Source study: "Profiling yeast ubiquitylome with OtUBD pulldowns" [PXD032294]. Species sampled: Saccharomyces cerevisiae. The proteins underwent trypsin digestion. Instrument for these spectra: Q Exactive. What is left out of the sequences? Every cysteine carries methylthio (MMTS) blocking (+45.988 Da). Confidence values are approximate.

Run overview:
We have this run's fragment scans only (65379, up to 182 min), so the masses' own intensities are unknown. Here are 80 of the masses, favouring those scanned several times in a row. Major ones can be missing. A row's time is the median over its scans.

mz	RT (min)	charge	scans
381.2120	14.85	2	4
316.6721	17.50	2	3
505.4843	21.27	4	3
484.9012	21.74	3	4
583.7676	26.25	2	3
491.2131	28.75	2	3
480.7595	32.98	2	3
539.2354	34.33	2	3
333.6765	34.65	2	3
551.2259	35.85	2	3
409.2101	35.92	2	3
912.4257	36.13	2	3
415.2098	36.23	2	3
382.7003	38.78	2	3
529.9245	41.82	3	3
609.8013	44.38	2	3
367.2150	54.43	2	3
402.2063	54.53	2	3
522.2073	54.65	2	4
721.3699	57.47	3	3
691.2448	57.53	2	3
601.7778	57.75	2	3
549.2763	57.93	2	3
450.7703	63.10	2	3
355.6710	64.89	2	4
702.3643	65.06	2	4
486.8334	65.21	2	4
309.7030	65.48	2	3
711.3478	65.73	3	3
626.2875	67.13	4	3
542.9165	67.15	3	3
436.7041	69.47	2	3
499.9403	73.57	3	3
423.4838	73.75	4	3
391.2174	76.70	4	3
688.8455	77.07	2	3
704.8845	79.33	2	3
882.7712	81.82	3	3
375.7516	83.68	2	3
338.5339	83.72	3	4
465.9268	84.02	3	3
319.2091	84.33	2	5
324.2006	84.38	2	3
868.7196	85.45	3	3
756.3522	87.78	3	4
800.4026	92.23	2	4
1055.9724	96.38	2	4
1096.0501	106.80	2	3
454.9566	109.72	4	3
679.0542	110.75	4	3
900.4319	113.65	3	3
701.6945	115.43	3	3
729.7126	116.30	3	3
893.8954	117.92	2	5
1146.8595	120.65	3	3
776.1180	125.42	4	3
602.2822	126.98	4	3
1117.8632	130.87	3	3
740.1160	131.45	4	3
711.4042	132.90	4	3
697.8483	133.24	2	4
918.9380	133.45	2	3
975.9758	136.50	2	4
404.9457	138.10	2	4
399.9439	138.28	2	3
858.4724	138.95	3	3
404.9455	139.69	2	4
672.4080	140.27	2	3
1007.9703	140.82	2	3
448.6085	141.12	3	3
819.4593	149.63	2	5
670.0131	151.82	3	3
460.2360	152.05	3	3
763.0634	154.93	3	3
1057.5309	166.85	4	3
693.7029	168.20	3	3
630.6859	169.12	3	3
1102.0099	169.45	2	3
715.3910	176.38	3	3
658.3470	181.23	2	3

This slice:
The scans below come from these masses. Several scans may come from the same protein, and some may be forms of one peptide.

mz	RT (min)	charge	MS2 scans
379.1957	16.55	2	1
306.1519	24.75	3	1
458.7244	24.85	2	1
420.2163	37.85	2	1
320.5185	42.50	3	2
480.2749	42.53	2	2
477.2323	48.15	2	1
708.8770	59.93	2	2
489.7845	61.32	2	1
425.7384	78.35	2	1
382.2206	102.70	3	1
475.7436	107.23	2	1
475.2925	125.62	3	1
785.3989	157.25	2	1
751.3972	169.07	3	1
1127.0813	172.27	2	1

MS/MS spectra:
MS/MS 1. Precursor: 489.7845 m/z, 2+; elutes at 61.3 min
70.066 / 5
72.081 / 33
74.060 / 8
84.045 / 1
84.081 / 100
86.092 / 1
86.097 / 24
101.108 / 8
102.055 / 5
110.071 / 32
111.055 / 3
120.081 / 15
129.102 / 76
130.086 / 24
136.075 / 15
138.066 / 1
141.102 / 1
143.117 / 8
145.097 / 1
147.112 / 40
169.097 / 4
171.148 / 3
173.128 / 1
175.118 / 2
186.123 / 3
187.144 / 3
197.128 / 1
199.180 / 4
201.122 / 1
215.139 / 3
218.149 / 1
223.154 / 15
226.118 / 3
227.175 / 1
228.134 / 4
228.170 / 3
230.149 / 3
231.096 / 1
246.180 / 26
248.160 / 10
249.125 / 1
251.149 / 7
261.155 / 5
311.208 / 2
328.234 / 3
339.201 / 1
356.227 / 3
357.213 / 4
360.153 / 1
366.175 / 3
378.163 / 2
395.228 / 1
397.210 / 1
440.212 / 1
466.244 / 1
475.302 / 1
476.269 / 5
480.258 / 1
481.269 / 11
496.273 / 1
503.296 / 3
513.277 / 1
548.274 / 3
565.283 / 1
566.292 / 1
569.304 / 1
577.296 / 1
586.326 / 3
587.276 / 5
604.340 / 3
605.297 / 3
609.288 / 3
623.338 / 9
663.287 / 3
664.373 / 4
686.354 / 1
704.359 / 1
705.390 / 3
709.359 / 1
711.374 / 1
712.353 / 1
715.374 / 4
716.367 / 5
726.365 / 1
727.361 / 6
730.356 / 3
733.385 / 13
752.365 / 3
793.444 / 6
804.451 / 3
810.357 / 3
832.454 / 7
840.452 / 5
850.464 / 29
Proposed sequence: KGGIFTEVK 0.99
Protein: Ubiquitin-activating enzyme E1 1 (UBA1, P22515)
Labelled peaks:
- Imm-V, 72.08
- Imm-T, 74.06
- Imm-E-H2O, 84.05
- Imm-K-NH3, 84.08
- Imm-L/I, 86.10
- a(1), 101.11
- Imm-E, 102.06
- Imm-F, 120.08
- y(1)-H2O, 129.10
- y(1)-NH3, 130.09
- y(1), 147.11
- b(2)-NH3, 169.10
- b(2), 186.12
- b(3)-NH3, 226.12
- internal-GGI, 228.13
- y(2)-H2O, 228.17
- internal-TE, 231.10
- y(2), 246.18
- internal-FT, 249.13
- a(4), 328.23
- b(4)-NH3, 339.20
- b(4), 356.23
- y(3)-H2O, 357.21
- internal-FTE-H2O, 360.15
- internal-FTE, 378.16
- a(5), 475.30
- y(4), 476.27
- p-NH3^2, 481.27
- b(5), 503.30
- b(6), 604.34
- y(5), 623.34
- a(7), 705.39
- b(7)-H2O, 715.37
- b(7), 733.39
- y(7), 793.44
- b(8), 832.45
- y(8), 850.46

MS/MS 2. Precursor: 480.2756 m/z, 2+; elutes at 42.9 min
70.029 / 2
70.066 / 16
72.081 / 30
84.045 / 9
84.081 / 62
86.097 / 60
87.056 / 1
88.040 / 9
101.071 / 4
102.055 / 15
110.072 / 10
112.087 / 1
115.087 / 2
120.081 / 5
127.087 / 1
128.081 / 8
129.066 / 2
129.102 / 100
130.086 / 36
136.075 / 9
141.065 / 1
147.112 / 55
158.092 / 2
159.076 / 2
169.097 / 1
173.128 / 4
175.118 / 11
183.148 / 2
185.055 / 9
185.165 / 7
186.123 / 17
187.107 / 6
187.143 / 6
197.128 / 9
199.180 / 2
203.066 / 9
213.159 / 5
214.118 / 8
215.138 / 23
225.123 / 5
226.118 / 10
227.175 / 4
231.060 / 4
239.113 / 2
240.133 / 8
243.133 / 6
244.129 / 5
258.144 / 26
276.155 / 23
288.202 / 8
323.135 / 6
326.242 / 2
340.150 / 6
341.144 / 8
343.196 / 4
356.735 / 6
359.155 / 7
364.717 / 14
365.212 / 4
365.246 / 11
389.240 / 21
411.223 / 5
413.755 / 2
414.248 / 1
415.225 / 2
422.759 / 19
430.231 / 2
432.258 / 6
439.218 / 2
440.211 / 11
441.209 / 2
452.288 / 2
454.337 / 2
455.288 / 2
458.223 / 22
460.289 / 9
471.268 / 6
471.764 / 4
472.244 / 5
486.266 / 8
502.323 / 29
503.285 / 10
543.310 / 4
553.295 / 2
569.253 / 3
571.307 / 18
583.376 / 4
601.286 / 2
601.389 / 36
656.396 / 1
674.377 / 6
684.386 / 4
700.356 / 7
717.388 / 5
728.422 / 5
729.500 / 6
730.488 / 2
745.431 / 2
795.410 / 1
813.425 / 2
Proposed sequence: DDKVIIEK 0.99
Protein: Cell division control protein 42 (CDC42, P19073)
Labelled peaks:
- Imm-V, 72.08
- Imm-E-H2O, 84.05
- Imm-K-NH3, 84.08
- Imm-L/I, 86.10
- a(1), 88.04
- Imm-E, 102.06
- y(1)-H2O, 129.10
- y(1)-NH3, 130.09
- y(1), 147.11
- internal-VI-CO, 185.17
- internal-II-CO, 199.18
- a(2), 203.07
- internal-VI, 213.16
- internal-IE-CO, 215.14
- internal-IE-H2O, 225.12
- internal-II, 227.18
- b(2), 231.06
- internal-IE, 243.13
- internal-DK, 244.13
- y(2)-H2O, 258.14
- y(2), 276.16
- internal-VII, 326.24
- b(3)-H2O, 341.14
- internal-DKV, 343.20
- y(6)-NH3^2, 356.74
- b(3), 359.16
- y(6)^2, 365.25
- y(3), 389.24
- y(7)-H2O^2, 413.76
- y(7)-NH3^2, 414.25
- y(7)^2, 422.76
- a(4), 430.23
- b(4)-H2O, 440.21
- internal-KVII, 454.34
- internal-VIIE, 455.29
- b(4), 458.22
- p-H2O^2, 471.27
- p-NH3^2, 471.76
- y(4), 502.32
- a(5), 543.31
- b(5)-H2O, 553.30
- b(5), 571.31
- y(5)-H2O, 583.38
- y(5), 601.39
- a(6), 656.40
- b(6), 684.39
- b(7), 813.43

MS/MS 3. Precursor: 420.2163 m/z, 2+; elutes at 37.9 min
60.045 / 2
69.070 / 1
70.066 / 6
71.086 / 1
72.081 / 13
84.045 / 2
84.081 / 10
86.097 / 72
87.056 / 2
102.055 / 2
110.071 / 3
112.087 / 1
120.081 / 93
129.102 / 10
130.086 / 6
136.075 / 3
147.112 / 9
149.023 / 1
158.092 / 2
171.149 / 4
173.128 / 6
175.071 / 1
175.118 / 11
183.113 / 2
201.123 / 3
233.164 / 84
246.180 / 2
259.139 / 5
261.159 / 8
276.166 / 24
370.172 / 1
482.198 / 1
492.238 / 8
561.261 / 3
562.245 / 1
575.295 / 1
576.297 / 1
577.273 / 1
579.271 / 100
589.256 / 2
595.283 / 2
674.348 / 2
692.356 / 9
Proposed sequence: FISSETR 0.99
Protein: Ubiquitin-activating enzyme E1 1 (UBA1, P22515)
Labelled peaks:
- Imm-S, 60.05
- Imm-E-H2O, 84.05
- Imm-L/I, 86.10
- Imm-E, 102.06
- Imm-R-NH3, 112.09
- Imm-F, 120.08
- y(1)-NH3, 158.09
- internal-IS-CO, 173.13
- internal-SS, 175.07
- y(1), 175.12
- internal-IS-H2O, 183.11
- internal-IS, 201.12
- a(2), 233.16
- y(2)-NH3, 259.14
- b(2), 261.16
- y(2), 276.17
- y(4), 492.24
- y(5)-H2O, 561.26
- y(5)-NH3, 562.25
- y(5), 579.27
- y(6)-H2O, 674.35
- y(6), 692.36

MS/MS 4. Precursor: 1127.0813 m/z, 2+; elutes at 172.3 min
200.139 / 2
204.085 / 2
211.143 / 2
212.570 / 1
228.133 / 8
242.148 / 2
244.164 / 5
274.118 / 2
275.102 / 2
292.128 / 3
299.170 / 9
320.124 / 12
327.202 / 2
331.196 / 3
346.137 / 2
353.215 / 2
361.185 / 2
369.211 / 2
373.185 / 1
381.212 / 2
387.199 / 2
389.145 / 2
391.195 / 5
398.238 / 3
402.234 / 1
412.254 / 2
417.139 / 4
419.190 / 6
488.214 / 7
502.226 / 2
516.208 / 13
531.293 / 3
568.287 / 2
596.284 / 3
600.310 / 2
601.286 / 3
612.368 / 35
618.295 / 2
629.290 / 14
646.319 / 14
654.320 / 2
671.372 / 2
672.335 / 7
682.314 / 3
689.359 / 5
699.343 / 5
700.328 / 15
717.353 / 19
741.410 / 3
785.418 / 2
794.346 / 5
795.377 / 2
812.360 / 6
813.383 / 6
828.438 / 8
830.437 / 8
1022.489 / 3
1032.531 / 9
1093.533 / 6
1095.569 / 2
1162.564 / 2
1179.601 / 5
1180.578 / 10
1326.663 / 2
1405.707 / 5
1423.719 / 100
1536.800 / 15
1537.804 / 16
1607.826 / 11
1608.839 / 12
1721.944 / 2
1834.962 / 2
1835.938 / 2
Proposed sequence: N(deam)GFVNLALPFFGFSEPIASPK 0.90
Protein: Ubiquitin-activating enzyme E1 1 (UBA1, P22515)
Labelled peaks:
- internal-NL-CO, 200.14
- internal-LP, 211.14
- internal-NL, 228.13
- y(2), 244.16
- a(3), 292.13
- internal-NLA, 299.17
- b(3), 320.12
- internal-VNL, 327.20
- y(3), 331.20
- internal-FVN, 361.19
- internal-PIAS, 369.21
- a(4), 391.20
- internal-VNLA, 398.24
- y(4), 402.23
- internal-NLAL, 412.25
- b(4), 419.19
- b(5)-NH3, 516.21
- internal-PFFGF, 596.28
- y(6), 612.37
- b(6)-NH3, 629.29
- b(6), 646.32
- a(7), 689.36
- b(7)-H2O, 699.34
- b(7)-NH3, 700.33
- b(7), 717.35
- y(7), 741.41
- y(8), 828.44
- b(8), 830.44
- y(10), 1032.53
- y(11)-NH3, 1162.56
- y(11), 1179.60
- y(12), 1326.66
- y(13)-H2O, 1405.71
- y(13), 1423.72
- y(14), 1536.80
- y(14)+i, 1537.80
- y(15), 1607.83
- y(15)+i, 1608.84
- y(17), 1834.96

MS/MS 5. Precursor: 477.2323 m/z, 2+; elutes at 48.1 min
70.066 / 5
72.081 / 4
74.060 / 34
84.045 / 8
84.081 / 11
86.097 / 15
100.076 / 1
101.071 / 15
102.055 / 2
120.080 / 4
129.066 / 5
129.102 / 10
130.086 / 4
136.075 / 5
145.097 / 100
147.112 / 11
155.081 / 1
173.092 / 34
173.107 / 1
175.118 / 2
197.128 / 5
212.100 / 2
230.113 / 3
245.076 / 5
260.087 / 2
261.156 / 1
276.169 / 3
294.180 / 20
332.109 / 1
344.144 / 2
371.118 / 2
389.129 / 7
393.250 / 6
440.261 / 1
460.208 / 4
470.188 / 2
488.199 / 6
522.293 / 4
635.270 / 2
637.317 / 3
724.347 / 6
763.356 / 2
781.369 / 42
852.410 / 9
Proposed sequence: TAGSDEVFK 0.99
Protein: Ran GTPase-activating protein 1 (RNA1, P11745)
Labelled peaks:
- Imm-V, 72.08
- a(1), 74.06
- Imm-E-H2O, 84.05
- Imm-K-NH3, 84.08
- internal-AG-CO, 101.07
- Imm-E, 102.06
- Imm-F, 120.08
- internal-AG, 129.07
- y(1)-H2O, 129.10
- y(1)-NH3, 130.09
- a(2), 145.10
- y(1), 147.11
- b(2)-H2O, 155.08
- b(2), 173.09
- b(3)-H2O, 212.10
- b(3), 230.11
- internal-DE, 245.08
- internal-GSD, 260.09
- y(2)-H2O, 276.17
- y(2), 294.18
- internal-SDE, 332.11
- internal-DEV, 344.14
- internal-GSDE, 389.13
- y(3), 393.25
- y(4), 522.29
- y(5), 637.32
- y(6), 724.35
- y(7)-H2O, 763.36
- y(7), 781.37
- y(8), 852.41

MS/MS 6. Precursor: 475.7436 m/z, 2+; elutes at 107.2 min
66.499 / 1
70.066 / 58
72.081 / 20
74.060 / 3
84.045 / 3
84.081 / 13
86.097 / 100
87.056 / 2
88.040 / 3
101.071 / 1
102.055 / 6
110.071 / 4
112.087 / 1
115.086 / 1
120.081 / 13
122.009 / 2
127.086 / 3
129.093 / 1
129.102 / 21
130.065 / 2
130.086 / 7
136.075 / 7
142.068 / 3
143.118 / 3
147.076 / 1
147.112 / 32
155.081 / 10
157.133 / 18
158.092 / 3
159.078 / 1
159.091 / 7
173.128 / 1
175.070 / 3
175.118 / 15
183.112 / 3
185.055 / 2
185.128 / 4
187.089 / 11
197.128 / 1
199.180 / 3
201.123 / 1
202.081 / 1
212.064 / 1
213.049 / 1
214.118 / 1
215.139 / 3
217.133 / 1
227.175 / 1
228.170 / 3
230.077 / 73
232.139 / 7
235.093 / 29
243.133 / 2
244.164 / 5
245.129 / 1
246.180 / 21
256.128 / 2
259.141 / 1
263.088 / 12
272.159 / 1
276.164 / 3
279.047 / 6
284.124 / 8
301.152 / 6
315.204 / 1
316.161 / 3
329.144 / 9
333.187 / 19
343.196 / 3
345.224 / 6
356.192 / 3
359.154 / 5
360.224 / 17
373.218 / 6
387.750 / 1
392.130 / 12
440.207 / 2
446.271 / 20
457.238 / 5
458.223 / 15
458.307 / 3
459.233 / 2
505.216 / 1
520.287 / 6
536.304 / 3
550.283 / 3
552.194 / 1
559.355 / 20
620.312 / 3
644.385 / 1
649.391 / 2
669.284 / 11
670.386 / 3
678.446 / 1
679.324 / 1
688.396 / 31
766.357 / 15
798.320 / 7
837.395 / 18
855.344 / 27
Proposed sequence: LCELIGTR 0.99
Protein: Hexokinase-1 (HXK1, P04806)
Labelled peaks:
- Imm-T, 74.06
- Imm-E-H2O, 84.05
- Imm-L/I, 86.10
- Imm-E, 102.06
- Imm-R-NH3, 112.09
- y(1)-NH3, 158.09
- y(1), 175.12
- a(2), 235.09
- y(2)-NH3, 259.14
- b(2), 263.09
- internal-IGT, 272.16
- y(2), 276.16
- y(3)-NH3, 316.16
- y(3), 333.19
- b(3), 392.13
- y(4), 446.27
- b(4), 505.22
- y(5), 559.36
- y(6)-H2O, 670.39
- y(6), 688.40
- y(7), 837.40

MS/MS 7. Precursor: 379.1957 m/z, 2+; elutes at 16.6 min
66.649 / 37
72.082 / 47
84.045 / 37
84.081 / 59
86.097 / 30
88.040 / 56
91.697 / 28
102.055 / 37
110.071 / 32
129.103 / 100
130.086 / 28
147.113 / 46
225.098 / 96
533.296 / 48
Proposed sequence: SHSEGLK 0.40
Protein: Ran GTPase-activating protein 1 (RNA1, P11745), if the peptide is right
Labelled peaks:
- Imm-E-H2O, 84.05
- Imm-K-NH3, 84.08
- Imm-L/I, 86.10
- Imm-E, 102.06
- Imm-H, 110.07
- y(1)-H2O, 129.10
- y(1)-NH3, 130.09
- y(1), 147.11
- b(2), 225.10
- y(5), 533.30

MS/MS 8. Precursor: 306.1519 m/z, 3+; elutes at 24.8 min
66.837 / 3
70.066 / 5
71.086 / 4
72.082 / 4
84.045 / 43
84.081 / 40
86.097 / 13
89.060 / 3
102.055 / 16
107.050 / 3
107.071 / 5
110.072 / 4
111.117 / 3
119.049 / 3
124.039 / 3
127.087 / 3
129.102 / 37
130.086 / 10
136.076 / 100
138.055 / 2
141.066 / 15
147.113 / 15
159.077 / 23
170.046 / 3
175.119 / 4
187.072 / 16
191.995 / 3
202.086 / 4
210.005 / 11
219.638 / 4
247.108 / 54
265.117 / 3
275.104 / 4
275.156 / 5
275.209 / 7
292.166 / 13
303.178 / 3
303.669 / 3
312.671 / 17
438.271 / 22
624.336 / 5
Proposed sequence: EYGEYKK 0.98
Protein: Ubiquitin-activating enzyme E1 1 (UBA1, P22515)
Labelled peaks:
- Imm-E-H2O, 84.05
- Imm-K-NH3, 84.08
- a(1), 102.06
- y(1)-H2O, 129.10
- y(1)-NH3, 130.09
- Imm-Y, 136.08
- y(1), 147.11
- y(3)^2, 219.64
- a(2), 265.12
- b(2)-H2O, 275.10
- y(4)-H2O^2, 275.16
- y(2), 275.21
- y(5)-H2O^2, 303.67
- y(5)^2, 312.67
- y(3), 438.27
- y(5), 624.34

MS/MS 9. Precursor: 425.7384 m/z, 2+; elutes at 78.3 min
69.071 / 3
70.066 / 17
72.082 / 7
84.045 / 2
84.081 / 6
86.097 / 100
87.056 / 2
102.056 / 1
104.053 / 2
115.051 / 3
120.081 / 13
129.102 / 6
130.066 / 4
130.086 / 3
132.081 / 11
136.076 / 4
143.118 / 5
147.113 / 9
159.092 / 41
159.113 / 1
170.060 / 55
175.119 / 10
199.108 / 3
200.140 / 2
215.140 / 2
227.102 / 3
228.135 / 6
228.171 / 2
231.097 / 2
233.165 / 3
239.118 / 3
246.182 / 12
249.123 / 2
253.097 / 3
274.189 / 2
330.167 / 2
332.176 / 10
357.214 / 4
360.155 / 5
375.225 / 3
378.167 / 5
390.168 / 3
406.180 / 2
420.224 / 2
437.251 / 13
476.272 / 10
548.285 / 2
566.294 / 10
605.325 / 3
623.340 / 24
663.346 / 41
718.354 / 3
Relative to scan 1, the neutral mass is about 128.09 Da lighter. Recurring here: that scan's y(1), y(2), y(4) and y(5). Moved by the same mass: scan 1's b(4) to 228.14 (b(3) here).
Proposed sequence: GGIFTEVK 0.99
Protein: Ubiquitin-activating enzyme E1 1 (UBA1, P22515)
Labelled peaks:
- Imm-V, 72.08
- Imm-E-H2O, 84.05
- Imm-K-NH3, 84.08
- Imm-L/I, 86.10
- a(2), 87.06
- Imm-E, 102.06
- b(2), 115.05
- Imm-F, 120.08
- y(1)-H2O, 129.10
- y(1)-NH3, 130.09
- y(1), 147.11
- a(3), 200.14
- b(3), 228.14
- y(2)-H2O, 228.17
- internal-TE, 231.10
- y(2), 246.18
- internal-FT, 249.12
- internal-TEV, 330.17
- y(3)-H2O, 357.21
- internal-FTE-H2O, 360.16
- y(3), 375.23
- internal-FTE, 378.17
- y(4), 476.27
- y(5)-H2O, 605.33
- y(5), 623.34

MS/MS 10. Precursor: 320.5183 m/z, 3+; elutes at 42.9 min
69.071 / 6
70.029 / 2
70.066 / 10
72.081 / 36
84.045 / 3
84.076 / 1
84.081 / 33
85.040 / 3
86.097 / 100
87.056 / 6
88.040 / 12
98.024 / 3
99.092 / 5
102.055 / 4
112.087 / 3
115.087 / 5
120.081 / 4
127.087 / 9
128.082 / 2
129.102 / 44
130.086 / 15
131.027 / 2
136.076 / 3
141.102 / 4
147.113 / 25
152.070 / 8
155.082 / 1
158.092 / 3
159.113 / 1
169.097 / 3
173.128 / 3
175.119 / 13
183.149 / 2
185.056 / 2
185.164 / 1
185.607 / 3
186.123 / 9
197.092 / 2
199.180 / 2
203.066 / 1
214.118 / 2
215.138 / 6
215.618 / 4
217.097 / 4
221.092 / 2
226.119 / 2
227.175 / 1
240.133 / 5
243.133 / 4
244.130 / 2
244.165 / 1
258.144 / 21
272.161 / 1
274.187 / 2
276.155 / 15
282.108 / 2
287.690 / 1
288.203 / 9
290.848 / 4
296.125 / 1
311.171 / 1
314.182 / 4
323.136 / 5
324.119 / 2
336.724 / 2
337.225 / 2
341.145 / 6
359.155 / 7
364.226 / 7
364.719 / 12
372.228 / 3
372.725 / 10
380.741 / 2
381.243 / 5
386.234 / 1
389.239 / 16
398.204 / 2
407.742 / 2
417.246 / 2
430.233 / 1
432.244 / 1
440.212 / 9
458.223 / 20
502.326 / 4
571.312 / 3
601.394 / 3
Same neutral mass as scan 2, at another charge and at about the same time. The peaks in common include scan 2's b(3), b(4), b(5), y(1), y(2), y(3), y(4) and y(5).
Proposed sequence: DDKVIIEK 0.98
Protein: Cell division control protein 42 (CDC42, P19073)
Labelled peaks:
- Imm-V, 72.08
- Imm-E-H2O, 84.05
- Imm-K-NH3, 84.08
- Imm-L/I, 86.10
- a(1), 88.04
- Imm-E, 102.06
- y(1)-H2O, 129.10
- y(1)-NH3, 130.09
- y(1), 147.11
- internal-II-CO, 199.18
- a(2), 203.07
- internal-IE-CO, 215.14
- internal-II, 227.18
- internal-IE, 243.13
- internal-DK, 244.13
- y(2)-H2O, 258.14
- y(2), 276.16
- b(3)-H2O, 341.15
- b(3), 359.16
- y(3), 389.24
- b(4)-H2O, 440.21
- b(4), 458.22
- y(4), 502.33
- b(5), 571.31
- y(5), 601.39

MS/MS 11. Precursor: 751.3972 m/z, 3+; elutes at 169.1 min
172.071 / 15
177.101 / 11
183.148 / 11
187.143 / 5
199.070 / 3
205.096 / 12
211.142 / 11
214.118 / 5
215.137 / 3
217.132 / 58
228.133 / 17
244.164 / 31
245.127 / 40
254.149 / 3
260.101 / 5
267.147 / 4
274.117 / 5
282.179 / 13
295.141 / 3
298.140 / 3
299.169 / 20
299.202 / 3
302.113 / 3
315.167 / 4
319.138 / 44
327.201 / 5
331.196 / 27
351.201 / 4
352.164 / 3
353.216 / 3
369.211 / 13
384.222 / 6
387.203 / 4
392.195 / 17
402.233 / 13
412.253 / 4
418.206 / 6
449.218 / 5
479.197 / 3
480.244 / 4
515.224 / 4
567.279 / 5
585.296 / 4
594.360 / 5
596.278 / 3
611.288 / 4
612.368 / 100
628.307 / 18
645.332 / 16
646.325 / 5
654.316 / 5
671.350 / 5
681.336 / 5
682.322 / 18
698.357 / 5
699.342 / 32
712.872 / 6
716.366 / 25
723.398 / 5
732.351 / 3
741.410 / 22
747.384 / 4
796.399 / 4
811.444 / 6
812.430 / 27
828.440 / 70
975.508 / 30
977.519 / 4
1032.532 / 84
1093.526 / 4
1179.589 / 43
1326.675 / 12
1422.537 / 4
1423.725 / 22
Against scan 4, the neutral mass is about 0.98 Da lighter. The peaks in common include that scan's y(4), y(6), y(7), y(8), y(10), y(11), y(12) and y(13). Shifted by that mass: scan 4's b(3) to 319.14, b(4) to 418.21, b(6) to 645.33, b(7) to 716.37.
Proposed sequence: NGFVNLALPFFGFSEPIASPK 0.99
Protein: Ubiquitin-activating enzyme E1 1 (UBA1, P22515)
Labelled peaks:
- b(2), 172.07
- internal-GF-CO, 177.10
- internal-LP-CO, 183.15
- internal-GF, 205.10
- internal-LP, 211.14
- internal-VN, 214.12
- internal-PF-CO, 217.13
- internal-NL, 228.13
- y(2), 244.16
- internal-PF, 245.13
- internal-FF-CO, 267.15
- internal-ALP, 282.18
- internal-FF, 295.14
- internal-NLA, 299.17
- b(3)-NH3, 302.11
- b(3), 319.14
- internal-VNL, 327.20
- y(3), 331.20
- internal-FFG, 352.16
- internal-PIAS, 369.21
- y(4)-H2O, 384.22
- internal-PFF, 392.20
- y(4), 402.23
- internal-NLAL, 412.25
- b(4), 418.21
- internal-PFFG, 449.22
- b(5)-NH3, 515.22
- y(6)-H2O, 594.36
- y(6), 612.37
- b(6)-NH3, 628.31
- b(6), 645.33
- b(7)-H2O, 698.36
- b(7)-NH3, 699.34
- b(7), 716.37
- y(7)-H2O, 723.40
- y(7), 741.41
- b(8)-H2O, 811.44
- b(8)-NH3, 812.43
- y(8), 828.44
- y(9), 975.51
- y(10), 1032.53
- y(11), 1179.59
- y(12), 1326.68
- y(13), 1423.73

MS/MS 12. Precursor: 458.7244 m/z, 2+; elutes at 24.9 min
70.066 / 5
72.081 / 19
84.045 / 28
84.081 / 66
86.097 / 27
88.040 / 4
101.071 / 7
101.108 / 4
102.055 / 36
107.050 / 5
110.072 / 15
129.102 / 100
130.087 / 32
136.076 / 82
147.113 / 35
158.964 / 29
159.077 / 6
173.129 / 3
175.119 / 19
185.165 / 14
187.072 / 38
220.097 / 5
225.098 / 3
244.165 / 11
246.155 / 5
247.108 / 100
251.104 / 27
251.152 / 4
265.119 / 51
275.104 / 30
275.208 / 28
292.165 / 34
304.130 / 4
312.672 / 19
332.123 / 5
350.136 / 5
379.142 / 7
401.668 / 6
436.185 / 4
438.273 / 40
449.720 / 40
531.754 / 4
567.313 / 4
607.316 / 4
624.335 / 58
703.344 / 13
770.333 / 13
The same neutral mass as scan 8, at another charge and at about the same time. Recurring here: that scan's y(1), y(2), y(3), y(5) and y(5)^2.
Proposed sequence: EYGEYKK 0.99
Protein: Ubiquitin-activating enzyme E1 1 (UBA1, P22515)
Labelled peaks:
- Imm-E-H2O, 84.05
- Imm-K-NH3, 84.08
- Imm-K, 101.11
- a(1), 102.06
- y(1)-H2O, 129.10
- y(1)-NH3, 130.09
- Imm-Y, 136.08
- y(1), 147.11
- internal-GE-CO, 159.08
- internal-GE, 187.07
- a(2), 265.12
- b(2)-H2O, 275.10
- y(2), 275.21
- internal-YK, 292.17
- y(5)^2, 312.67
- b(3)-H2O, 332.12
- b(3), 350.14
- y(3), 438.27
- p-H2O^2, 449.72
- y(4), 567.31
- y(5), 624.34
- b(6), 770.33

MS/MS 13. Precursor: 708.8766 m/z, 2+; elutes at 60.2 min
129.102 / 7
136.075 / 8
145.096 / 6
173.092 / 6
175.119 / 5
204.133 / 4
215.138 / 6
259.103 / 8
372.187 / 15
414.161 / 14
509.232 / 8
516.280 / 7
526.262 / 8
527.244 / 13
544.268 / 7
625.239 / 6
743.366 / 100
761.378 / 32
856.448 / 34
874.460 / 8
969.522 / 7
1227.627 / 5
Proposed sequence: unidentified

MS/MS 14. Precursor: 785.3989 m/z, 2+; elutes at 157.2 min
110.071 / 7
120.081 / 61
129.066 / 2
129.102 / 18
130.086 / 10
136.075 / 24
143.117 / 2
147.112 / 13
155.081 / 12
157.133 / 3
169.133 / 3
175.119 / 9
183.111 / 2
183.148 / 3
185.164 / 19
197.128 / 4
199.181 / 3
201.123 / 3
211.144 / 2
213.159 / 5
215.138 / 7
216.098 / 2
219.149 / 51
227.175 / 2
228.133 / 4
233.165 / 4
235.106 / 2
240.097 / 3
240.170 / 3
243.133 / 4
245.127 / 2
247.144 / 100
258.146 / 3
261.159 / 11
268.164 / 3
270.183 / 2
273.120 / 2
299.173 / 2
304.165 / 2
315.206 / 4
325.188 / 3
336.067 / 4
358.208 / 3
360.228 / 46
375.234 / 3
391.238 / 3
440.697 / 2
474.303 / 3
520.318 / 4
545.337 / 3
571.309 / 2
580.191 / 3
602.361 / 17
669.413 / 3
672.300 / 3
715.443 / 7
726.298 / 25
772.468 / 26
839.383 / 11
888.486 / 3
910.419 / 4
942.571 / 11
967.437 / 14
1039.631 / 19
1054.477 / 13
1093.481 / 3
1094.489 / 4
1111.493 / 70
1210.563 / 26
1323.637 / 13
Proposed sequence: VFLVGSGAIGCEMLK 0.99
Protein: Ubiquitin-activating enzyme E1 1 (UBA1, P22515)
Labelled peaks:
- Imm-F, 120.08
- internal-GA, 129.07
- y(1)-H2O, 129.10
- y(1)-NH3, 130.09
- y(1), 147.11
- internal-LV-CO, 185.16
- internal-LV, 213.16
- internal-SGA, 216.10
- a(2), 219.15
- internal-FL-CO, 233.17
- b(2), 247.14
- internal-FL, 261.16
- internal-LVG, 270.18
- internal-GSGA, 273.12
- internal-GAIG, 299.17
- internal-GCE, 336.07
- b(3), 360.23
- y(3), 391.24
- y(6), 726.30
- y(7), 839.38
- y(8), 910.42
- y(9), 967.44
- y(10), 1054.48
- y(11)-H2O, 1093.48
- y(11)-H2O+i, 1094.49
- y(11), 1111.49
- y(12), 1210.56
- y(13), 1323.64

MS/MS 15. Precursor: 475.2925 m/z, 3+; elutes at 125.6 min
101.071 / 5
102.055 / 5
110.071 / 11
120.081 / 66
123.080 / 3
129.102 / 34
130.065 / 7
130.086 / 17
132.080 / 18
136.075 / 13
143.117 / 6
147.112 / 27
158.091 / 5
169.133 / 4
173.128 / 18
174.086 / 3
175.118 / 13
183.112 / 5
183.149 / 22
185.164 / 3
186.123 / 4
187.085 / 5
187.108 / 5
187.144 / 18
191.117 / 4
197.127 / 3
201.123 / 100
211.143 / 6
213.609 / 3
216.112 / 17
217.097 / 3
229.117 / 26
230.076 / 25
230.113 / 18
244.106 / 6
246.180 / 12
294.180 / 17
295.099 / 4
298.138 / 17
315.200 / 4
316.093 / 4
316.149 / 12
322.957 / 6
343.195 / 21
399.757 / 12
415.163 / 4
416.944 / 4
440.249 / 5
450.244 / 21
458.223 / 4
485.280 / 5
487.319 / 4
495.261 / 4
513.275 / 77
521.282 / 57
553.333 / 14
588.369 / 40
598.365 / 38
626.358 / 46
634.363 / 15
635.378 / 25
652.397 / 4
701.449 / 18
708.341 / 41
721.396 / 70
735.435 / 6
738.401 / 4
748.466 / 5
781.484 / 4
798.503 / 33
Proposed sequence: ERLNLPITQLVK 0.99
Protein: Ubiquitin-activating enzyme E1 1 (UBA1, P22515)
Labelled peaks:
- Imm-Q, 101.07
- a(1), 102.06
- y(1)-H2O, 129.10
- y(1)-NH3, 130.09
- y(1), 147.11
- b(3)-H2O^2, 191.12
- y(2), 246.18
- internal-ITQ, 343.20
- y(7)^2, 399.76
- internal-PITQ, 440.25
- a(4), 485.28
- y(4), 487.32
- b(4)-H2O, 495.26
- b(4), 513.28
- internal-PITQL, 553.33
- y(5), 588.37
- a(5), 598.37
- b(5), 626.36
- internal-PITQLV, 652.40
- y(6), 701.45
- y(7)-NH3, 781.48
- y(7), 798.50

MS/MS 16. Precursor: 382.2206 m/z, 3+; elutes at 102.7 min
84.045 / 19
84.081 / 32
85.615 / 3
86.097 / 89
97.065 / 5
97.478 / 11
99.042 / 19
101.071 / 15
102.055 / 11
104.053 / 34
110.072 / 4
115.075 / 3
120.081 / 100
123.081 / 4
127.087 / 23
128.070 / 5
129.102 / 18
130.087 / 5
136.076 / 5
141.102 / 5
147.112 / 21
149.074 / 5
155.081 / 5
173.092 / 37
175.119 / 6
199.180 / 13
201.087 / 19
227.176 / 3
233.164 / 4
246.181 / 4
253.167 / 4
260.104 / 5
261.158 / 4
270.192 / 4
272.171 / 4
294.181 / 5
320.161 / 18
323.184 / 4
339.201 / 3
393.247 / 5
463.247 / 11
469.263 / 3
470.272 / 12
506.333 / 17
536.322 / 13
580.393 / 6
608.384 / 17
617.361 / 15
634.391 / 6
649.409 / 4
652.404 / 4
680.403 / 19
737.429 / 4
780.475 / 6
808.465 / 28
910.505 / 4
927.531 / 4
Proposed sequence: unknown

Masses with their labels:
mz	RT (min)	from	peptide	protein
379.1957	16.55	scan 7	SHSEGLK (only a guess)	RNA1, if the peptide is right
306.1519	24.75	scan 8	EYGEYKK	UBA1
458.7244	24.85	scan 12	EYGEYKK	UBA1
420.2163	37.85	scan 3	FISSETR	UBA1
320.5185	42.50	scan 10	DDKVIIEK	CDC42
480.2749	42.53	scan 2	DDKVIIEK	CDC42
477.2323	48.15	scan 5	TAGSDEVFK	RNA1
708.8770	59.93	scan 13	unassigned	-
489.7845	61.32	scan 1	KGGIFTEVK	UBA1
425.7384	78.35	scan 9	GGIFTEVK	UBA1
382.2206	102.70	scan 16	unassigned	-
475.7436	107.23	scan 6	LCELIGTR	HXK1
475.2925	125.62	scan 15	ERLNLPITQLVK	UBA1
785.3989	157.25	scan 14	VFLVGSGAIGCEMLK	UBA1
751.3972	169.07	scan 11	NGFVNLALPFFGFSEPIASPK	UBA1
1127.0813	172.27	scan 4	N(deam)GFVNLALPFFGFSEPIASPK	UBA1

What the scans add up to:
- Scans 1, 3, 4, 8, 9, 11, 12, 14 and 15: 7 peptides of Ubiquitin-activating enzyme E1 1 (UBA1, P22515). These scans cover residues 151-157, 245-259, 437-451, 896-916 and 976-987 of its 1024 residues.